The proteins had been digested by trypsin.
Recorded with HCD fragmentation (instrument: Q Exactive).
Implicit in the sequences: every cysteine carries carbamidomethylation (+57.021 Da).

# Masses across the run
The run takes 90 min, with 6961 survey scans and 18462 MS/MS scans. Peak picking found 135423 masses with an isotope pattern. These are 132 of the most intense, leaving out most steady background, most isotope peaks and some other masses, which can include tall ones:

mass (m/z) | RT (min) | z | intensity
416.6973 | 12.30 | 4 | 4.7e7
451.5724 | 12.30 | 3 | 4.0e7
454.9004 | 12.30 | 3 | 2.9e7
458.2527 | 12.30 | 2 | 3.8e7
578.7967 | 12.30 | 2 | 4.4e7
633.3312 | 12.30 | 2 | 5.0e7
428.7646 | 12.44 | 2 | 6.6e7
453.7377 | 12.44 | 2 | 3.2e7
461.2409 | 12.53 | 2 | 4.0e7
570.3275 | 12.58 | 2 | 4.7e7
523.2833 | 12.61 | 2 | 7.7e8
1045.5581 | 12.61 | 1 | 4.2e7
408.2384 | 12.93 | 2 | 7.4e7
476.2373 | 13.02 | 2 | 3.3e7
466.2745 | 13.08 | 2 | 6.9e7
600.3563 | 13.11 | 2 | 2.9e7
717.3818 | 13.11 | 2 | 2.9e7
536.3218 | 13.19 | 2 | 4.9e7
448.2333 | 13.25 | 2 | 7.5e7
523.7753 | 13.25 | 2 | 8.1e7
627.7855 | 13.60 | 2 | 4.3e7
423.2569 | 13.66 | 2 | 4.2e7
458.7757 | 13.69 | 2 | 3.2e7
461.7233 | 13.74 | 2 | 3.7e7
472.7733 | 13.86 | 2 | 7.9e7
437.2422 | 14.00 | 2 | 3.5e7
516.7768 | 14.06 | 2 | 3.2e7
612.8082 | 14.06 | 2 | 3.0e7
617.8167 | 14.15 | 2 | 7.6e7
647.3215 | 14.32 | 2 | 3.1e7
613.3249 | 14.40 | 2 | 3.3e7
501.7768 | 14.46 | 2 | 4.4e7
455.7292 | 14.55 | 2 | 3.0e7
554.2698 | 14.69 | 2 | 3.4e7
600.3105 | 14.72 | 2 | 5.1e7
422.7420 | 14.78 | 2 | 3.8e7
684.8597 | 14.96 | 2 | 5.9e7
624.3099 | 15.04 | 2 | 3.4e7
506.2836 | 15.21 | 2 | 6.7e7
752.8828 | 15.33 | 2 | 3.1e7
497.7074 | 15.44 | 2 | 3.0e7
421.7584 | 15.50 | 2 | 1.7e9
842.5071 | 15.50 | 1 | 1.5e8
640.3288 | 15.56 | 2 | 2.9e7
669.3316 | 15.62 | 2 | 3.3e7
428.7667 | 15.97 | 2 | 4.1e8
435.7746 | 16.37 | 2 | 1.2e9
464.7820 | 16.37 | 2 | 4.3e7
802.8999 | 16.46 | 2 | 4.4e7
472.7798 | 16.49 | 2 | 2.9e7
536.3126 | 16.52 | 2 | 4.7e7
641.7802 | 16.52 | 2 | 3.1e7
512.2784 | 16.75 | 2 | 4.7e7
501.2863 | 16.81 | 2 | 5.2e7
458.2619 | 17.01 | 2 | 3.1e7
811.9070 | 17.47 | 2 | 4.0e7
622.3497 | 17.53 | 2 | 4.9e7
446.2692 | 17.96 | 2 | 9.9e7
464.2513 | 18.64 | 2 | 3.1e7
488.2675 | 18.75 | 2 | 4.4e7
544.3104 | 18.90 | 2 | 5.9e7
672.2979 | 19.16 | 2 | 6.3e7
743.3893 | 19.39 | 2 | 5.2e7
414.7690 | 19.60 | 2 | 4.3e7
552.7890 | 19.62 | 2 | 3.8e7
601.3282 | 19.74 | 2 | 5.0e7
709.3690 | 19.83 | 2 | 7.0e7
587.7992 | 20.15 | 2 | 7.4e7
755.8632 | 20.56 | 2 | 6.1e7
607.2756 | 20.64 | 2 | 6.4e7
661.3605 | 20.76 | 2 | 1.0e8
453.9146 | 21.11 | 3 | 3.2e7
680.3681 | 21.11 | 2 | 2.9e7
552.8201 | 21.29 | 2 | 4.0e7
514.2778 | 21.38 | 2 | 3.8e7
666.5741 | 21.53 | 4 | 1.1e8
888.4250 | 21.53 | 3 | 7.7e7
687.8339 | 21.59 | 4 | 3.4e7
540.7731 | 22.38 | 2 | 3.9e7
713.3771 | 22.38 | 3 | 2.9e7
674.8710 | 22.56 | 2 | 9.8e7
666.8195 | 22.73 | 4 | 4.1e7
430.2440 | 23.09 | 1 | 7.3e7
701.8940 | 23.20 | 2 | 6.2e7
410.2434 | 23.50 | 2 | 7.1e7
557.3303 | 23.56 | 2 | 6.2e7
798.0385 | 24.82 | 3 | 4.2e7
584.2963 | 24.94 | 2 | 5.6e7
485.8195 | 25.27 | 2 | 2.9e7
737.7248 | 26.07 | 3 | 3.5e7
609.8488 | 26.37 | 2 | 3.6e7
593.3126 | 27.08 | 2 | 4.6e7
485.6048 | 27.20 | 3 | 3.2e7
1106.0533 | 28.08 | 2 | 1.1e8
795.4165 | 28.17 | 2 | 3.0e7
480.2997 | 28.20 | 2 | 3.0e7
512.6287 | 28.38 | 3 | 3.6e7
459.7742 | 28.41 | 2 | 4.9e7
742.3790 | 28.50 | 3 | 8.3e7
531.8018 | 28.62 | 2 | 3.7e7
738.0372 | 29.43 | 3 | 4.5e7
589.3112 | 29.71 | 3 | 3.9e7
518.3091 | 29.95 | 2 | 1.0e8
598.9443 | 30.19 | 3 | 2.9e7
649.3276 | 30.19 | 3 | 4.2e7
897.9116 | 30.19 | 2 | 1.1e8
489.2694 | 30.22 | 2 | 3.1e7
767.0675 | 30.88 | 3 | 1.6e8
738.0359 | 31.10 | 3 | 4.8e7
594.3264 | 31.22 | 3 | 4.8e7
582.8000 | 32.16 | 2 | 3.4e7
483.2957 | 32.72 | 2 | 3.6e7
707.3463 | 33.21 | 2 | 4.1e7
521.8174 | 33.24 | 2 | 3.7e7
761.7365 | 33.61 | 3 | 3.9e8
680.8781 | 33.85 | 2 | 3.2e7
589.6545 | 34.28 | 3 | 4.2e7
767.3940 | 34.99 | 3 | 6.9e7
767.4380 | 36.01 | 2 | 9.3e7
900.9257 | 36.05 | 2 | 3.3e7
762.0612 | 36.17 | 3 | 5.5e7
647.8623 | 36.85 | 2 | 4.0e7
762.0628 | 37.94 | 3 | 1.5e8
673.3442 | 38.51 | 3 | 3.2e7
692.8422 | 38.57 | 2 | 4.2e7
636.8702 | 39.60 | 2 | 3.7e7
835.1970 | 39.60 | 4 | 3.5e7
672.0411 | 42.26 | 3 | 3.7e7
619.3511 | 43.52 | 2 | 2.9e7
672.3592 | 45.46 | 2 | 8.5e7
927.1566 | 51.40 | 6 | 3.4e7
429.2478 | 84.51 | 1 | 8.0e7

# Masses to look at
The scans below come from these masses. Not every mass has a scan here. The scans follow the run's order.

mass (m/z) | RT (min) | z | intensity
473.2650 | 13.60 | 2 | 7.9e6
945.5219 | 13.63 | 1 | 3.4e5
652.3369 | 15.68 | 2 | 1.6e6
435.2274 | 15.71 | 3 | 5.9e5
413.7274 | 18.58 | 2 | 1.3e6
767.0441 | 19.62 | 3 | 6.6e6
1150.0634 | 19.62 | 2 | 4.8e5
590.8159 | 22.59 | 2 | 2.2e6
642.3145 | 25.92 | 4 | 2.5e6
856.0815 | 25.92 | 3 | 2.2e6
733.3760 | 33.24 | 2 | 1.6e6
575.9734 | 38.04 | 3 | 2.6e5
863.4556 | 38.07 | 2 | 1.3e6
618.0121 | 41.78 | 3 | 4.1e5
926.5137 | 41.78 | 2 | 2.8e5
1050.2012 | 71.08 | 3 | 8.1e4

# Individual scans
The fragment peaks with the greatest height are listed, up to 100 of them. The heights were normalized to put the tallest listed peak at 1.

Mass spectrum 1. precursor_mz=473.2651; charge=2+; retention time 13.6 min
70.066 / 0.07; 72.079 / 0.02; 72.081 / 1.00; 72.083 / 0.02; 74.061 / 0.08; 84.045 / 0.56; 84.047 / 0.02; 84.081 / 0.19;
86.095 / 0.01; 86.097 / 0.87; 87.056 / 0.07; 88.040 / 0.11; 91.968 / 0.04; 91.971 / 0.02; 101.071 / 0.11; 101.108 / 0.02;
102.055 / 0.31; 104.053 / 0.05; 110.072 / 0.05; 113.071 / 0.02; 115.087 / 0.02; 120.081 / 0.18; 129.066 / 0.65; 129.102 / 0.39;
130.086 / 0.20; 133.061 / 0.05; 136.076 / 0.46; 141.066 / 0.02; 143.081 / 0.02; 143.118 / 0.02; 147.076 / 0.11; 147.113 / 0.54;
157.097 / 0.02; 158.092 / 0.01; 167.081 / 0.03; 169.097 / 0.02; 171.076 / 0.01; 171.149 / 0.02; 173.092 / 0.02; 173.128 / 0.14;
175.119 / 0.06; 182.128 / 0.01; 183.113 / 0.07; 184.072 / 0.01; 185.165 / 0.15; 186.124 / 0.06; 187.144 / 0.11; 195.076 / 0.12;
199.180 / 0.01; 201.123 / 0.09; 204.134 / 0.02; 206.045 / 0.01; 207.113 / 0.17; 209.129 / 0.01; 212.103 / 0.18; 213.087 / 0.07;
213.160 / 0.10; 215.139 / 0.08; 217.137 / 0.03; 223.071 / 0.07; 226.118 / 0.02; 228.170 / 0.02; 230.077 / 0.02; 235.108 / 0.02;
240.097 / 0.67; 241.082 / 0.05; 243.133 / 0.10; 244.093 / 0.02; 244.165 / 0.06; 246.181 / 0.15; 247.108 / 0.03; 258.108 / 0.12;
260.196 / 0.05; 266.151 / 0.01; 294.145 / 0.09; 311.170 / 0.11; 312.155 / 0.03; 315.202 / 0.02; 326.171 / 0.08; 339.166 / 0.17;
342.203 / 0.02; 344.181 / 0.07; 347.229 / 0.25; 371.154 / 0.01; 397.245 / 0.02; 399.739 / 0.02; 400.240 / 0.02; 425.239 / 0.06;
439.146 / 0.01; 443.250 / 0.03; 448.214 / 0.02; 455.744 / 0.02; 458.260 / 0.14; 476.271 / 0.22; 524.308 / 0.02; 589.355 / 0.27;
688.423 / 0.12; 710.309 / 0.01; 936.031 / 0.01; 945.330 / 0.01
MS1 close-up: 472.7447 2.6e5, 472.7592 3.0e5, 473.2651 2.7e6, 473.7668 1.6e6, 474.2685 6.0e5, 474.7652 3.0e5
Sequence: EQVLETVK
Probability: 90%
Matched peaks:
72.08: imm(V)
74.06: imm(T)
84.05: imm(E-H2O)
84.08: imm(K-NH3)
86.10: imm(L/I)
101.07: imm(Q)
101.11: imm(K)
102.06: a1
129.10: y1-H2O
130.09: y1-NH3
147.11: y1
173.13: internal TV-CO
183.11: internal TV-H2O
185.17: internal VL-CO
201.12: internal TV
213.16: internal VL
215.14: internal LE-CO
228.17: y2-H2O
240.10: b2-H2O
241.08: b2-NH3
243.13: internal LE
246.18: y2
258.11: b2
326.17: internal LET-H2O
339.17: b3-H2O
342.20: internal VLE
344.18: internal LET
347.23: y3
399.74: y7-H2O^2
443.25: internal VLET
458.26: y4-H2O
476.27: y4
589.36: y5
688.42: y6

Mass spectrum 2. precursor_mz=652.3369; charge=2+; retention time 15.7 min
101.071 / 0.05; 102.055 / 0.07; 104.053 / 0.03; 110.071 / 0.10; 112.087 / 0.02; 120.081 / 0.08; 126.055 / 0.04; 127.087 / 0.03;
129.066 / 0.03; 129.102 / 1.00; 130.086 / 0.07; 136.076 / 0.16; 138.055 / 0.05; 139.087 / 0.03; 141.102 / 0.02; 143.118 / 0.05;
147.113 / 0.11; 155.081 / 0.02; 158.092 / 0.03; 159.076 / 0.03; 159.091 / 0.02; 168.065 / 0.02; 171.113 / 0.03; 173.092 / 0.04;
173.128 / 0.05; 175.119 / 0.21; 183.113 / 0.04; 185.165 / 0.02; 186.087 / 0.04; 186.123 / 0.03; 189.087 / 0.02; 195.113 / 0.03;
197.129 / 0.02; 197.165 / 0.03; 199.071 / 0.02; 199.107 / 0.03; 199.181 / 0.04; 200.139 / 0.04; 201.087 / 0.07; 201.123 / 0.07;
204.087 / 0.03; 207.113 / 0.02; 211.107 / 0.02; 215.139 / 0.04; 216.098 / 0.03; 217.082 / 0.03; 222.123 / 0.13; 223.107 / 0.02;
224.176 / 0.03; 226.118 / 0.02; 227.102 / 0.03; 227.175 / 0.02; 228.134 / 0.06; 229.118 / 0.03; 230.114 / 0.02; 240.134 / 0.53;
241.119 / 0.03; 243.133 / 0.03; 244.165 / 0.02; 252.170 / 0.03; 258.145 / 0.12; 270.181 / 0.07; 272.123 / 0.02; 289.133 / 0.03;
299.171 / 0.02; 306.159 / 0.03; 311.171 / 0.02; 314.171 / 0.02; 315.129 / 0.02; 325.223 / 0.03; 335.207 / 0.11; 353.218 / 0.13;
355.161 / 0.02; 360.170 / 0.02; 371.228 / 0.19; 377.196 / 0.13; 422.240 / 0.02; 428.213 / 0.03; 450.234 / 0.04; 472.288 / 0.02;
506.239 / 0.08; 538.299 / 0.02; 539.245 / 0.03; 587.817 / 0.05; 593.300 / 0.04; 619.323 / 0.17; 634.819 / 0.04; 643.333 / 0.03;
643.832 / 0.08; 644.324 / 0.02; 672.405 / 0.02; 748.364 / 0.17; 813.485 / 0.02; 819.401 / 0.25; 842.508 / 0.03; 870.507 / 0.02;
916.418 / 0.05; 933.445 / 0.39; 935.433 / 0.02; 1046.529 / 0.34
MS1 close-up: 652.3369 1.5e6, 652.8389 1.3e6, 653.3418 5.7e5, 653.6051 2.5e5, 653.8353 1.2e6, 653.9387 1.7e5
Sequence: EKLNAELEAMR
Probability: 99%
Matched peaks:
102.06: a1
104.05: imm(M)
112.09: imm(R-NH3)
158.09: y1-NH3
173.09: internal AE-CO
175.12: y1
186.09: internal NA
200.14: internal LN-CO
201.09: internal AE
215.14: internal EL-CO
228.13: internal LN
240.13: b2-H2O
241.12: b2-NH3
243.13: internal EL
258.15: b2
289.13: y2-NH3
299.17: internal LNA
306.16: y2
314.17: internal AEL
315.13: internal NAE
353.22: b3-H2O
360.17: y3-NH3
371.23: b3
377.20: y3
428.21: internal LNAE
506.24: y4
538.30: b5-H2O
587.82: y10^2
619.32: y5
643.33: parent-H2O^2
748.36: y6
819.40: y7
916.42: y8-NH3
933.45: y8
1046.53: y9

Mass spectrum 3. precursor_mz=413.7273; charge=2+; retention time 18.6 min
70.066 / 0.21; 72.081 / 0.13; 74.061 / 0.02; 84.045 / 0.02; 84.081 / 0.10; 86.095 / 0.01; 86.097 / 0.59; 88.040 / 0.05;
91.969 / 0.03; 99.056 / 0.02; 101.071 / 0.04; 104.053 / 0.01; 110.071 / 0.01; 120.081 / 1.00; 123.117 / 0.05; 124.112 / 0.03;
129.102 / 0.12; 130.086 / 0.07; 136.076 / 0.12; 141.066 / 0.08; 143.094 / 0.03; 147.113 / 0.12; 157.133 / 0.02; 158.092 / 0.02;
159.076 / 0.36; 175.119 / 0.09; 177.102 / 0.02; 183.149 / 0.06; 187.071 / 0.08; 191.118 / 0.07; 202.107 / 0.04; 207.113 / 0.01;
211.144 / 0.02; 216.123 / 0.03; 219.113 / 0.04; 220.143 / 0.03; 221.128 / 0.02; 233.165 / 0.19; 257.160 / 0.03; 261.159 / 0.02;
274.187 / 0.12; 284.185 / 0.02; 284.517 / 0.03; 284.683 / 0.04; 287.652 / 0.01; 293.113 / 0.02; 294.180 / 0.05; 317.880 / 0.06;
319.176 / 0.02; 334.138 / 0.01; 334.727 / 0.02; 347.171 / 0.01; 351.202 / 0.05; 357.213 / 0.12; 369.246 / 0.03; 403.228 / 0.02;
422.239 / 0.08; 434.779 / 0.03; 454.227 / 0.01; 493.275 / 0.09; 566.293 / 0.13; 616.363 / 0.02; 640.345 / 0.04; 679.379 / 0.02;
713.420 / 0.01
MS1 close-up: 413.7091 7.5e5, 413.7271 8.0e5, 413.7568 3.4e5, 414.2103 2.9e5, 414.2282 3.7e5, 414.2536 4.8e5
Sequence: no confident match

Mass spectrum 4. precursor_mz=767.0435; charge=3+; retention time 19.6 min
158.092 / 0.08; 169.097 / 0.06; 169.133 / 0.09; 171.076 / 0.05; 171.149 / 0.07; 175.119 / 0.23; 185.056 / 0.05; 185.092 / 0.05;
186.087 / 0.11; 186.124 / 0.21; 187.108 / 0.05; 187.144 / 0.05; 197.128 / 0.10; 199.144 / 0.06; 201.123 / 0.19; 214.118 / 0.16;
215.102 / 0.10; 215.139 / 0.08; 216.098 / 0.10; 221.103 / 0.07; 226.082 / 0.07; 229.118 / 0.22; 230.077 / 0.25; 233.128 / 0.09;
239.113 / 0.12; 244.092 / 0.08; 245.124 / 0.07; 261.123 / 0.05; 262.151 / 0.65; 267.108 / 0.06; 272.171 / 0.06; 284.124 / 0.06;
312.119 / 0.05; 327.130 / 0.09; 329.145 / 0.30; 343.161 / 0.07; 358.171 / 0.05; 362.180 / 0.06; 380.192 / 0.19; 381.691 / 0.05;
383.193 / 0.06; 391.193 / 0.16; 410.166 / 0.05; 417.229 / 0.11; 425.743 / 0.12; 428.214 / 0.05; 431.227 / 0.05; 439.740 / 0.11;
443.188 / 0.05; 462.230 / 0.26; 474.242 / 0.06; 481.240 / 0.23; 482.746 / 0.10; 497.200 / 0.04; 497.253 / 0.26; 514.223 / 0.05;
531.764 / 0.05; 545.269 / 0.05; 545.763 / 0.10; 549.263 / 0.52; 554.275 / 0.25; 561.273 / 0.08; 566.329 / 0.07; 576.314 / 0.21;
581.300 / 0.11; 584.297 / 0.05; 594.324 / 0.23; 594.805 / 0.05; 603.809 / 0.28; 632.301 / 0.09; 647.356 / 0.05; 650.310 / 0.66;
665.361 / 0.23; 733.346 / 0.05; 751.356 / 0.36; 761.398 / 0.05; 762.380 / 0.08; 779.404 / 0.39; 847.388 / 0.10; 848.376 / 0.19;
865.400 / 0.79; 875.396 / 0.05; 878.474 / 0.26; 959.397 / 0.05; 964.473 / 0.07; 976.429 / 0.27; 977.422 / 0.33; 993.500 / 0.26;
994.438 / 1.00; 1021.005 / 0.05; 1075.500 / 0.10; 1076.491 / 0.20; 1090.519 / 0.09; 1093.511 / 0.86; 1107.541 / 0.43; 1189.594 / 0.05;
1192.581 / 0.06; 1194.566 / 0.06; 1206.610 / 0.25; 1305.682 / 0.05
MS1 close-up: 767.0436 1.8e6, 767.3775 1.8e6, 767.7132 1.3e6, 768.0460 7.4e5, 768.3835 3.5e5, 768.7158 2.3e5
Sequence: LEHTVANLDNVAENTQSAESR selected as M+1
Probability: 85%
Matched peaks:
158.09: y1-NH3
175.12: y1
215.14: a2
245.12: y2-NH3
262.15: y2
329.15: internal DNV
343.16: internal NLD
362.18: b3-H2O
380.19: b3
391.19: y3
431.23: b8-NH3^2
439.74: b8^2
462.23: y4
481.24: b4
497.25: b9^2
545.27: b10-H2O^2
545.76: b10-NH3^2
549.26: y5
554.28: b10^2
594.81: b11-H2O^2
603.81: b11^2
878.47: b8
993.50: b9
1090.52: b10-NH3
1107.54: b10
1189.59: b11-NH3
1206.61: b11

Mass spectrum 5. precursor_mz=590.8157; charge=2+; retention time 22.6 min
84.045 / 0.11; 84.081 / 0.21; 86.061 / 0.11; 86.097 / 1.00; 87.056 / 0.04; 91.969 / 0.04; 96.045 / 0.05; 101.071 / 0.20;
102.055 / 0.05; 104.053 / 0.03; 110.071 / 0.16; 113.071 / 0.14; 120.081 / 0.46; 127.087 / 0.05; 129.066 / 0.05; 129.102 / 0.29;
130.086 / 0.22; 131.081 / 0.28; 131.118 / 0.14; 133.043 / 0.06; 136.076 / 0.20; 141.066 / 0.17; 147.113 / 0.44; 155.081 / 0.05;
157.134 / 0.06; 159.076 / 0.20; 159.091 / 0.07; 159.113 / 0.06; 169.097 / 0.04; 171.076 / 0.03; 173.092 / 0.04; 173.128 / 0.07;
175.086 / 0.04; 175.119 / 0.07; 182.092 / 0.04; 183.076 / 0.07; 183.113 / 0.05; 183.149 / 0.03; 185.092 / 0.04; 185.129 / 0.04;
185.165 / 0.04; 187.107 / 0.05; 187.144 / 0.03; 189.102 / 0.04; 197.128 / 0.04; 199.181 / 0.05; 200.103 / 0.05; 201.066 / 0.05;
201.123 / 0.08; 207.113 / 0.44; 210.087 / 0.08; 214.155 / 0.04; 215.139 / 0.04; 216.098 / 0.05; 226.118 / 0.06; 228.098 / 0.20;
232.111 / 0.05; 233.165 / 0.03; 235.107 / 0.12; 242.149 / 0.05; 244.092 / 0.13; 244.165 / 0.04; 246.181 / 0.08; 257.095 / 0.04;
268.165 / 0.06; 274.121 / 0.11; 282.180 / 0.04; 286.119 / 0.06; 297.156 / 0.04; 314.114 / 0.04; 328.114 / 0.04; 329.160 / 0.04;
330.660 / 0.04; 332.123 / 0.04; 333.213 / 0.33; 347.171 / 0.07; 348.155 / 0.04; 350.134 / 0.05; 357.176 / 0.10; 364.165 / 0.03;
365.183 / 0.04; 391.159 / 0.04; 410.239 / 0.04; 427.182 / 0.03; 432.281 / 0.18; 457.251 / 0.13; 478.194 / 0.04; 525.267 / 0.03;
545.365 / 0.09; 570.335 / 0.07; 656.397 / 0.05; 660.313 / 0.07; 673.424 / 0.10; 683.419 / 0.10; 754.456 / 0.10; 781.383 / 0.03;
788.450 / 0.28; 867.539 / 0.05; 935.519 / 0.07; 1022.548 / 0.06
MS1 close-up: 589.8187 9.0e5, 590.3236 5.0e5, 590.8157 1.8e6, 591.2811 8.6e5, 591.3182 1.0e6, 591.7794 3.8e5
Sequence: GTSFDQIVSVK
Probability: 99%
Matched peaks:
84.05: imm(Q-NH3)
84.08: imm(K-NH3)
86.10: imm(L/I)
101.07: imm(Q)
120.08: imm(F)
129.10: y1-H2O
130.09: y1-NH3
131.08: a2
141.07: b2-H2O
147.11: y1
159.08: b2
159.11: internal VS-CO
169.10: internal VS-H2O
187.11: internal VS
207.11: internal SF-CO
214.16: internal QI-CO
216.10: internal DQ-CO
228.10: b3-H2O
235.11: internal SF
242.15: internal QI
244.09: internal DQ
246.18: y2
332.12: internal SFD-H2O
333.21: y3
350.13: internal SFD
357.18: internal DQI
391.16: internal FDQ
432.28: y4
478.19: internal SFDQ
545.37: y5
656.40: y6-NH3
673.42: y6
788.45: y7
935.52: y8
1022.55: y9

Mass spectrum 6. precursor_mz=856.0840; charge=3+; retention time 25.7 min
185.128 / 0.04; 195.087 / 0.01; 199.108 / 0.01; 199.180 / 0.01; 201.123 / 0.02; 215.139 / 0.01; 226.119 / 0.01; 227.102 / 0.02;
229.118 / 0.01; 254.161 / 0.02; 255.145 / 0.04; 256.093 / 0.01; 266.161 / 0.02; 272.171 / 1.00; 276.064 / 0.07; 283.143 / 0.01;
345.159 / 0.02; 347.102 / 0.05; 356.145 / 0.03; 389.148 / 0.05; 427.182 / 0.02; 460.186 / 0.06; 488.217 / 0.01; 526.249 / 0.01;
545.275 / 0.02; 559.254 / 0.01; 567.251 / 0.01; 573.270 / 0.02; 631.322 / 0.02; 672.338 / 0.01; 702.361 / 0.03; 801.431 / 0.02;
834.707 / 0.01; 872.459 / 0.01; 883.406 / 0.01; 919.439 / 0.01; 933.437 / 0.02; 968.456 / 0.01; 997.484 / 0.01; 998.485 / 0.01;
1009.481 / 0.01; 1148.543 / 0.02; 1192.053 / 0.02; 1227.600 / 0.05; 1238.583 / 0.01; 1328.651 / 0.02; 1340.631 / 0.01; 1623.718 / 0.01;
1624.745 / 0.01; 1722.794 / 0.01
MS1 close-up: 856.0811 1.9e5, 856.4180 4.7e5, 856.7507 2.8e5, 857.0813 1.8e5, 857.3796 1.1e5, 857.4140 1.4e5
Sequence: IACDLVDEGHKTPEEAVAMIDPR
Probability: 99%
Matched peaks:
185.13: b2
195.09: internal GH
199.11: internal TP
201.12: internal DL-CO
227.10: internal PE
229.12: internal DL
254.16: y2-H2O
255.15: y2-NH3
266.16: internal HK
272.17: y2
276.06: internal CD
345.16: b3
347.10: internal ACD
356.15: internal PEE
389.15: internal CDL
427.18: internal PEEA
460.19: b4
488.22: internal CDLV
526.25: internal PEEAV
545.28: a5
573.27: b5
631.32: y5
672.34: b6
702.36: y6
801.43: y7
872.46: y8
883.41: b16^2
968.46: b18^2
997.48: y18^2
1227.60: y11
1238.58: b11
1328.65: y12

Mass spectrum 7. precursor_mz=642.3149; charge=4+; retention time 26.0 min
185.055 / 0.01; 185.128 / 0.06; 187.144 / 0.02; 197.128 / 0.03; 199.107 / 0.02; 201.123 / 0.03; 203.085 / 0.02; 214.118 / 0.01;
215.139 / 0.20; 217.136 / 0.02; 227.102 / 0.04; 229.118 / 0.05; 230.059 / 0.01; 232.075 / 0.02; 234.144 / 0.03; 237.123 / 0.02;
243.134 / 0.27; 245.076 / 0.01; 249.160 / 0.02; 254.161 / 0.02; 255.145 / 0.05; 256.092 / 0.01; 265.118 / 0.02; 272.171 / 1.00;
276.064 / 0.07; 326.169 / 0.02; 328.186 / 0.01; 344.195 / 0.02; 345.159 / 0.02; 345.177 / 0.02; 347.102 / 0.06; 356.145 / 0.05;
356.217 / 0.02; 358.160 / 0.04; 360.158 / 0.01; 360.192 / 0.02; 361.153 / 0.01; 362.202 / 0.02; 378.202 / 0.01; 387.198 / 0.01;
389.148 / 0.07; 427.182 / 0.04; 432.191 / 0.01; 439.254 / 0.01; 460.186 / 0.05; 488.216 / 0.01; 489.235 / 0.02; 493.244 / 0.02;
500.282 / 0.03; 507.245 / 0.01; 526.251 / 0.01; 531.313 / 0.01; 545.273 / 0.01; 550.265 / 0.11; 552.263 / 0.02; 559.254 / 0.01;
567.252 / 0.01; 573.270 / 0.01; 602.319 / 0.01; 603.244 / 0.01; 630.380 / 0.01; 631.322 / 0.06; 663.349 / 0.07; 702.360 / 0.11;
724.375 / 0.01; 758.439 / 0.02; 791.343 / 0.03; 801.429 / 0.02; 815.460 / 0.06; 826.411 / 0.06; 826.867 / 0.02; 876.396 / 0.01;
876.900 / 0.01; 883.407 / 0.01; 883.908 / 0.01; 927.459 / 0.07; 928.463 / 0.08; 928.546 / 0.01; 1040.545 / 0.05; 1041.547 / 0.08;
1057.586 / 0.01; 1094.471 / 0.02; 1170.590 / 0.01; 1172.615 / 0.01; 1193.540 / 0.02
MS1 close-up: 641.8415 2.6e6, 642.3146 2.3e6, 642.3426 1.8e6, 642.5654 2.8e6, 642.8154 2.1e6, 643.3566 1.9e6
Same neutral mass as scan 6, at another charge and at about the same time. The peaks in common include scan 6's b3, b4, b5, b16^2, y2, y5, y6 and y7.
Sequence: IACDLVDEGHKTPEEAVAMIDPR
Probability: 90%
Matched peaks:
185.13: b2
254.16: y2-H2O
255.15: y2-NH3
272.17: y2
326.17: internal IDP
328.19: internal DLV
345.16: b3
347.10: internal ACD
356.15: internal PEE
360.16: internal MID
387.20: y3
389.15: internal CDL
427.18: internal PEEA
432.19: a4
460.19: b4
488.22: internal CDLV
500.28: y4
526.25: internal PEEAV
545.27: a5
573.27: b5
631.32: y5
702.36: y6
801.43: y7
883.41: b16^2
883.91: b16^2+i
Another precursor seems to contribute: LEITYIGMQSK, charge 2, m/z 641.84; its peaks: y2 234.14, b2 243.13, b3 356.22, y3 362.20, y4 493.24, y5 550.27, y6 663.35, y7 826.41, y8 927.46, y9 1040.55

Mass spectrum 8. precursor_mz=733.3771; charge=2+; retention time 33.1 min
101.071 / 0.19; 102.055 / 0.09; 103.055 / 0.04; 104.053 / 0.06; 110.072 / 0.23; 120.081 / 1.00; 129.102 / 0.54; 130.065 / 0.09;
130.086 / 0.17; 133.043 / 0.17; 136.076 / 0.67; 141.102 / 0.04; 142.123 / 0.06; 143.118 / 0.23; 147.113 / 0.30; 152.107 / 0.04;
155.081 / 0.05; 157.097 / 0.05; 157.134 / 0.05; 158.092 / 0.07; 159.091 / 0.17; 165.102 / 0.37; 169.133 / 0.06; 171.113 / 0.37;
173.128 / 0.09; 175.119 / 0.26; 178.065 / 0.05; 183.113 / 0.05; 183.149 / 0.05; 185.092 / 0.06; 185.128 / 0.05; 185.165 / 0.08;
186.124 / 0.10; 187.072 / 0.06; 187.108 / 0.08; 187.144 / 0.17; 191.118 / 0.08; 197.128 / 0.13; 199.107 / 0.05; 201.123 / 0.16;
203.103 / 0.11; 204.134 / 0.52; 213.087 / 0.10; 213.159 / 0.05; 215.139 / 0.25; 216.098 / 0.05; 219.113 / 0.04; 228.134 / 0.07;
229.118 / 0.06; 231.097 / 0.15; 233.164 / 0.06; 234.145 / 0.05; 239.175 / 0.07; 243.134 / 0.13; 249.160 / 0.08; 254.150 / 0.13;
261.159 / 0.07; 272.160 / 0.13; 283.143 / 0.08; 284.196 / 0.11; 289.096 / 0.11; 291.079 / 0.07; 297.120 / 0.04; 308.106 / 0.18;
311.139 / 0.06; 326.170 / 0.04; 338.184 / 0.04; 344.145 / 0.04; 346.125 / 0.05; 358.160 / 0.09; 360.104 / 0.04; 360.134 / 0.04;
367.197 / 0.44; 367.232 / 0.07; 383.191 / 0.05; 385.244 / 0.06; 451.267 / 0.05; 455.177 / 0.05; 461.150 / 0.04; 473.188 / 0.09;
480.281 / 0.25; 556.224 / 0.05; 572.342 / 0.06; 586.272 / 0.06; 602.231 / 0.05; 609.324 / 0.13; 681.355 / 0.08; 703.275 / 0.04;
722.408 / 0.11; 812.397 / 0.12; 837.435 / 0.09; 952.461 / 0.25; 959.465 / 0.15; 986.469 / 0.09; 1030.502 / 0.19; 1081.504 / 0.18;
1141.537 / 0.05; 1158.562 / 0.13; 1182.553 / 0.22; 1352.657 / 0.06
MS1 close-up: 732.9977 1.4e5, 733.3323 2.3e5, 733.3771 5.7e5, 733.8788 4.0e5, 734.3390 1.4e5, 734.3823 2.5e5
Sequence: IGLTEDDLELYGK
Probability: 99%
Matched peaks:
102.06: imm(E)
129.10: y1-H2O
130.09: y1-NH3
136.08: imm(Y)
143.12: a2
147.11: y1
171.11: b2
186.12: y2-H2O
187.11: y2-NH3
204.13: y2
254.15: internal GLT-H2O
272.16: internal GLT
284.20: b3
344.15: internal DDL
346.13: internal TED
358.16: internal DLE
360.10: internal EDD
367.20: y3
367.23: b4-H2O
385.24: b4
461.15: internal TEDD
473.19: internal EDDL
480.28: y4
609.32: y5
722.41: y6
837.44: y7
952.46: y8
986.47: b9
1081.50: y9
1182.55: y10
1352.66: y12
Another precursor seems to contribute: FCQAFMTELYR, charge 2, m/z 733.34; its peaks: y1 175.12, b2 308.11, y2 338.18, y3 451.27, y5 681.36, y6 812.40, y7 959.47, y8 1030.50, y9 1158.56

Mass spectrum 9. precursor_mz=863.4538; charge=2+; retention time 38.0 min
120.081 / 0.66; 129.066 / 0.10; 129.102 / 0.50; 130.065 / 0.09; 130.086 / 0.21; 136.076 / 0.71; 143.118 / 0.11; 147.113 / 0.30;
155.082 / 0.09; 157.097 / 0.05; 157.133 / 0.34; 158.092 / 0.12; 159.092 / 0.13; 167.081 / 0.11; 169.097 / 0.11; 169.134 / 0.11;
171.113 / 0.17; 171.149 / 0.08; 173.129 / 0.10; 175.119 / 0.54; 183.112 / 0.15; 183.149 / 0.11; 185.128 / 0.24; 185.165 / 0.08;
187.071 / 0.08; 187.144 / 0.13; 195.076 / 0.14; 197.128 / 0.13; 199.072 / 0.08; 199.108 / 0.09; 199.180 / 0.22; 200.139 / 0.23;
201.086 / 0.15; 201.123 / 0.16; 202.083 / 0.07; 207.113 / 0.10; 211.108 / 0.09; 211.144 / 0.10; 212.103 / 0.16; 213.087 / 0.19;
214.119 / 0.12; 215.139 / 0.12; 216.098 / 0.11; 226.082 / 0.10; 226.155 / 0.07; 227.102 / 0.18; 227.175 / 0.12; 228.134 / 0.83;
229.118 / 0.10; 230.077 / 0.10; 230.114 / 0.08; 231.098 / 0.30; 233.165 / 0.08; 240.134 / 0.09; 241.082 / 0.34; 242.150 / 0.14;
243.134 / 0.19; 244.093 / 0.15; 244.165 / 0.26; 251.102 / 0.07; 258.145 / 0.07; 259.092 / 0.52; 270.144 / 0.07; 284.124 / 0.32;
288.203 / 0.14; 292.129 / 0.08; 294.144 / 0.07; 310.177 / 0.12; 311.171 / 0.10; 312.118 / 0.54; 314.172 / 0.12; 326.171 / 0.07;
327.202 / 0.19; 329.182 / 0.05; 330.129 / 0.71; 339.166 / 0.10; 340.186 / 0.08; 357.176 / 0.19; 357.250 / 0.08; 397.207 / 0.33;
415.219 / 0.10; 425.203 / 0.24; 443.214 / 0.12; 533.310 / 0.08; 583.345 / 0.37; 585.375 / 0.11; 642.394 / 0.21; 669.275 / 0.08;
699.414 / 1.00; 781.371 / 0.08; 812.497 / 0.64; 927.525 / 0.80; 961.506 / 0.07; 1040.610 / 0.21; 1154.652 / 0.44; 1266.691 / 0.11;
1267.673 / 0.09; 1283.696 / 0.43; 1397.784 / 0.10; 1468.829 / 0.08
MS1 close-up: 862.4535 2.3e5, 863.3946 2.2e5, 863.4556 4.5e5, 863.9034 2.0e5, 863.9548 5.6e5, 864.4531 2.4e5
Sequence: EEAIENIDIGGPSLLR
Probability: 99%
Matched peaks:
158.09: y1-NH3
175.12: y1
212.10: internal GGP
228.13: internal IGG
231.10: a2
241.08: b2-H2O
259.09: b2
288.20: y2
312.12: b3-H2O
314.17: internal EAI
330.13: b3
339.17: internal IEN-H2O
357.18: internal IEN
415.22: a4
425.20: b4-H2O
443.21: b4
585.38: y5
642.39: y6
669.28: b6-NH3
699.41: y7
781.37: b7-H2O
812.50: y8
927.53: y9
1040.61: y10
1154.65: y11
1283.70: y12

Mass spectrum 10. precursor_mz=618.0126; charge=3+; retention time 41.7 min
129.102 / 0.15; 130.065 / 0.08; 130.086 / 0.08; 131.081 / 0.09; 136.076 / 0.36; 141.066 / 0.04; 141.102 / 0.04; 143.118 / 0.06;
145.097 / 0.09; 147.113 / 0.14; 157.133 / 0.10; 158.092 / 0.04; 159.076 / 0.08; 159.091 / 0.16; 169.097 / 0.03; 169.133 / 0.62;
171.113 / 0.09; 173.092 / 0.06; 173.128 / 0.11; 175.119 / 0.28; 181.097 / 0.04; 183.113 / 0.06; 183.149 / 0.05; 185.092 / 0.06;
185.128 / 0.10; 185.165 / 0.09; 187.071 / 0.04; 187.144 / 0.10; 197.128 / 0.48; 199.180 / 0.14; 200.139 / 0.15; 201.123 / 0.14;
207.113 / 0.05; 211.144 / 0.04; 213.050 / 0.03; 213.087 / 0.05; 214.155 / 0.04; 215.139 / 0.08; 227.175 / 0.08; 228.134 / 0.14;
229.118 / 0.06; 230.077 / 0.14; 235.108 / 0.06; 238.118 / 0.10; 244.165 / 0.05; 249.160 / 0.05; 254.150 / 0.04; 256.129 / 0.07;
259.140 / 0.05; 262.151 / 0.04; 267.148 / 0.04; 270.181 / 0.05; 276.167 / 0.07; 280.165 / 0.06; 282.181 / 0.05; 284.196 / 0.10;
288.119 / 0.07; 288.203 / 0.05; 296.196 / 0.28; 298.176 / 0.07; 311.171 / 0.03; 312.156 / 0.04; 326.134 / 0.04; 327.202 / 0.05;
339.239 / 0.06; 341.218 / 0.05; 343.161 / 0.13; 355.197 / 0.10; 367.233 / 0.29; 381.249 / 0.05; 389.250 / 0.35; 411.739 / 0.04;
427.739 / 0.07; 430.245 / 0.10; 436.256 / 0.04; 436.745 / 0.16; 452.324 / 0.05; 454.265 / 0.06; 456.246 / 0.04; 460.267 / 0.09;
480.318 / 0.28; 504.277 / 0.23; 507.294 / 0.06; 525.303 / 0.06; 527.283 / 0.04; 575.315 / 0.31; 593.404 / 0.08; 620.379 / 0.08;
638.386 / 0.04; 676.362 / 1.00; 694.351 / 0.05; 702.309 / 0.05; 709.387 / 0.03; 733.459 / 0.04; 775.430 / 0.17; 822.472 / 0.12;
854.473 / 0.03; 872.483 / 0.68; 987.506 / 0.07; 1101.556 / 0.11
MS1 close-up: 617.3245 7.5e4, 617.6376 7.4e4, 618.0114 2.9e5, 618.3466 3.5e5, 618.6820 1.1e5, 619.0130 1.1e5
Sequence: GTPVVALINDPVTADLTR
Probability: 99%
Matched peaks:
131.08: a2
141.07: b2-H2O
143.12: internal VA-CO
145.10: internal TA-CO
157.13: internal AL-CO
158.09: y1-NH3
159.08: b2
169.13: internal PV-CO
171.11: internal VA
173.09: internal TA
173.13: internal VT-CO
175.12: y1
183.11: internal VT-H2O
185.09: internal DP-CO
185.13: internal AL
187.07: internal AD
187.14: internal LT-CO
197.13: internal PV
199.18: internal LI-CO
201.12: internal VT
213.09: internal DP
215.14: internal LT
227.18: internal LI
228.13: a3
229.12: internal DL
230.08: internal ND
238.12: b3-H2O
256.13: b3
259.14: y2-NH3
270.18: internal VVA
276.17: y2
280.17: internal TPV-H2O
284.20: internal VAL
288.12: internal TAD
296.20: internal PVV
298.18: internal TPV
312.16: internal DPV
327.20: a4
341.22: internal LIN
343.16: internal IND
355.20: b4
367.23: internal PVVA
389.25: y3
427.74: y8-H2O^2
436.26: b5-H2O
436.75: y8^2
454.27: b5
456.25: internal LIND
480.32: internal PVVAL
504.28: y4
507.29: b6-H2O
525.30: b6
575.32: y5
593.40: internal PVVALI
620.38: b7-H2O
638.39: b7
676.36: y6
733.46: b8-H2O
775.43: y7
854.47: y8-H2O
872.48: y8
987.51: y9
1101.56: y10

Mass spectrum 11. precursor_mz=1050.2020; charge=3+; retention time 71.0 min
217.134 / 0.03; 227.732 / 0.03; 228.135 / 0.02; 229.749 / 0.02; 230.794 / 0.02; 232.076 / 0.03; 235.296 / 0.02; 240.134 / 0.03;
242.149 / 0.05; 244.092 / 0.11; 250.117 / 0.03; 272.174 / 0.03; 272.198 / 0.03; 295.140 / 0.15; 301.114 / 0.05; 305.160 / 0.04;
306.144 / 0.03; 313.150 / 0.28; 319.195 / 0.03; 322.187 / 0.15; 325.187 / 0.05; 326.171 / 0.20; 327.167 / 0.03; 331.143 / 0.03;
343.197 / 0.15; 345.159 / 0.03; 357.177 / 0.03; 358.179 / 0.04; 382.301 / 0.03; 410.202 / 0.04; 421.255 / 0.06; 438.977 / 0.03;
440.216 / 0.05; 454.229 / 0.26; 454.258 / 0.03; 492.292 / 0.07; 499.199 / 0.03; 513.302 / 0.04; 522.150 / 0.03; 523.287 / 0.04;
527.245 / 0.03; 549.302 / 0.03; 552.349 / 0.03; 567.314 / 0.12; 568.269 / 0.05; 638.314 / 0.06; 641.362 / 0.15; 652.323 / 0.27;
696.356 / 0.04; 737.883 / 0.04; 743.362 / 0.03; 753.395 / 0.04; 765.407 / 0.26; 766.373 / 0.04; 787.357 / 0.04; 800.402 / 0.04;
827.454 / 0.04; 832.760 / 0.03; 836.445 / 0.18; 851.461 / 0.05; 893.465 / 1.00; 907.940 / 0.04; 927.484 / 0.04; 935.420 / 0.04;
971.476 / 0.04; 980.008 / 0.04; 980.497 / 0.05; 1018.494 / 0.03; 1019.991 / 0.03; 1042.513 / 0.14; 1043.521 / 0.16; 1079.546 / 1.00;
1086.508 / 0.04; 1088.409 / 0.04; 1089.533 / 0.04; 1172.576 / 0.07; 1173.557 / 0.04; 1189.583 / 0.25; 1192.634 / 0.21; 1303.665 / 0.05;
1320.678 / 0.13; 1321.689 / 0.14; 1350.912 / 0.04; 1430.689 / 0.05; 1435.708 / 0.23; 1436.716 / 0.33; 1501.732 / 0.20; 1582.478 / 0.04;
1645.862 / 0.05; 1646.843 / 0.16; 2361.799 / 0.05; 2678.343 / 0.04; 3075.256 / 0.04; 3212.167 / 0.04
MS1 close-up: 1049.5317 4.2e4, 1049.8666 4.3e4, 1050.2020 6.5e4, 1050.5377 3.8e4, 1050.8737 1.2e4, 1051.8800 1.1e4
Sequence: AAIKEQTGQDFPTNPIDQLWGAICAVFR selected as M+2
Probability: 98%
Matched peaks:
232.08: internal CA
242.15: internal QL
244.09: internal QD
295.14: internal PTN-H2O
301.11: internal GQD
305.16: y2-NH3
313.15: internal PTN
322.19: y2
325.19: internal NPI
326.17: internal PID
331.14: internal CAV
345.16: internal AIC
357.18: internal IDQ
410.20: internal PTNP
421.26: y3
440.22: internal NPID
454.23: internal PIDQ
492.29: y4
513.30: b5
523.29: internal PTNPI
567.31: internal PIDQL
638.31: internal PTNPID
641.36: b6
652.32: y5
753.40: internal PIDQLW
765.41: y6
836.45: y7
893.47: y8
927.48: b9
1042.51: b10
1043.52: parent-H2O^3
1079.55: y9
1189.58: b11
1192.63: y10
1303.67: y11-NH3
1320.68: y11
1321.69: y11+i
1435.71: y12
1436.72: y12+i
1501.73: b14
1645.86: y14

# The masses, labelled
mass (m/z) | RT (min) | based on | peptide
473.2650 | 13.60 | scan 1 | EQVLETVK
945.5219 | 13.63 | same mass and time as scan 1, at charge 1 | EQVLETVK
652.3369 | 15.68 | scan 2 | EKLNAELEAMR
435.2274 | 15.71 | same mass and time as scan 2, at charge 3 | EKLNAELEAMR
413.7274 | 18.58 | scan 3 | unknown
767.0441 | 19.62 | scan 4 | LEHTVANLDNVAENTQSAESR selected as M+1
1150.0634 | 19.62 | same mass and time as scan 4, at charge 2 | LEHTVANLDNVAENTQSAESR selected as M+1
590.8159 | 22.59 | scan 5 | GTSFDQIVSVK
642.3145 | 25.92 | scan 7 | IACDLVDEGHKTPEEAVAMIDPR
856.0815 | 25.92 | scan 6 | IACDLVDEGHKTPEEAVAMIDPR
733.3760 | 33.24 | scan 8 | IGLTEDDLELYGK
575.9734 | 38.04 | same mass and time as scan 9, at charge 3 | EEAIENIDIGGPSLLR
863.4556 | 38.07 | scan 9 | EEAIENIDIGGPSLLR
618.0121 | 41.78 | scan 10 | GTPVVALINDPVTADLTR
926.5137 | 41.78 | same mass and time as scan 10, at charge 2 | GTPVVALINDPVTADLTR
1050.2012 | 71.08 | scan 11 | AAIKEQTGQDFPTNPIDQLWGAICAVFR selected as M+2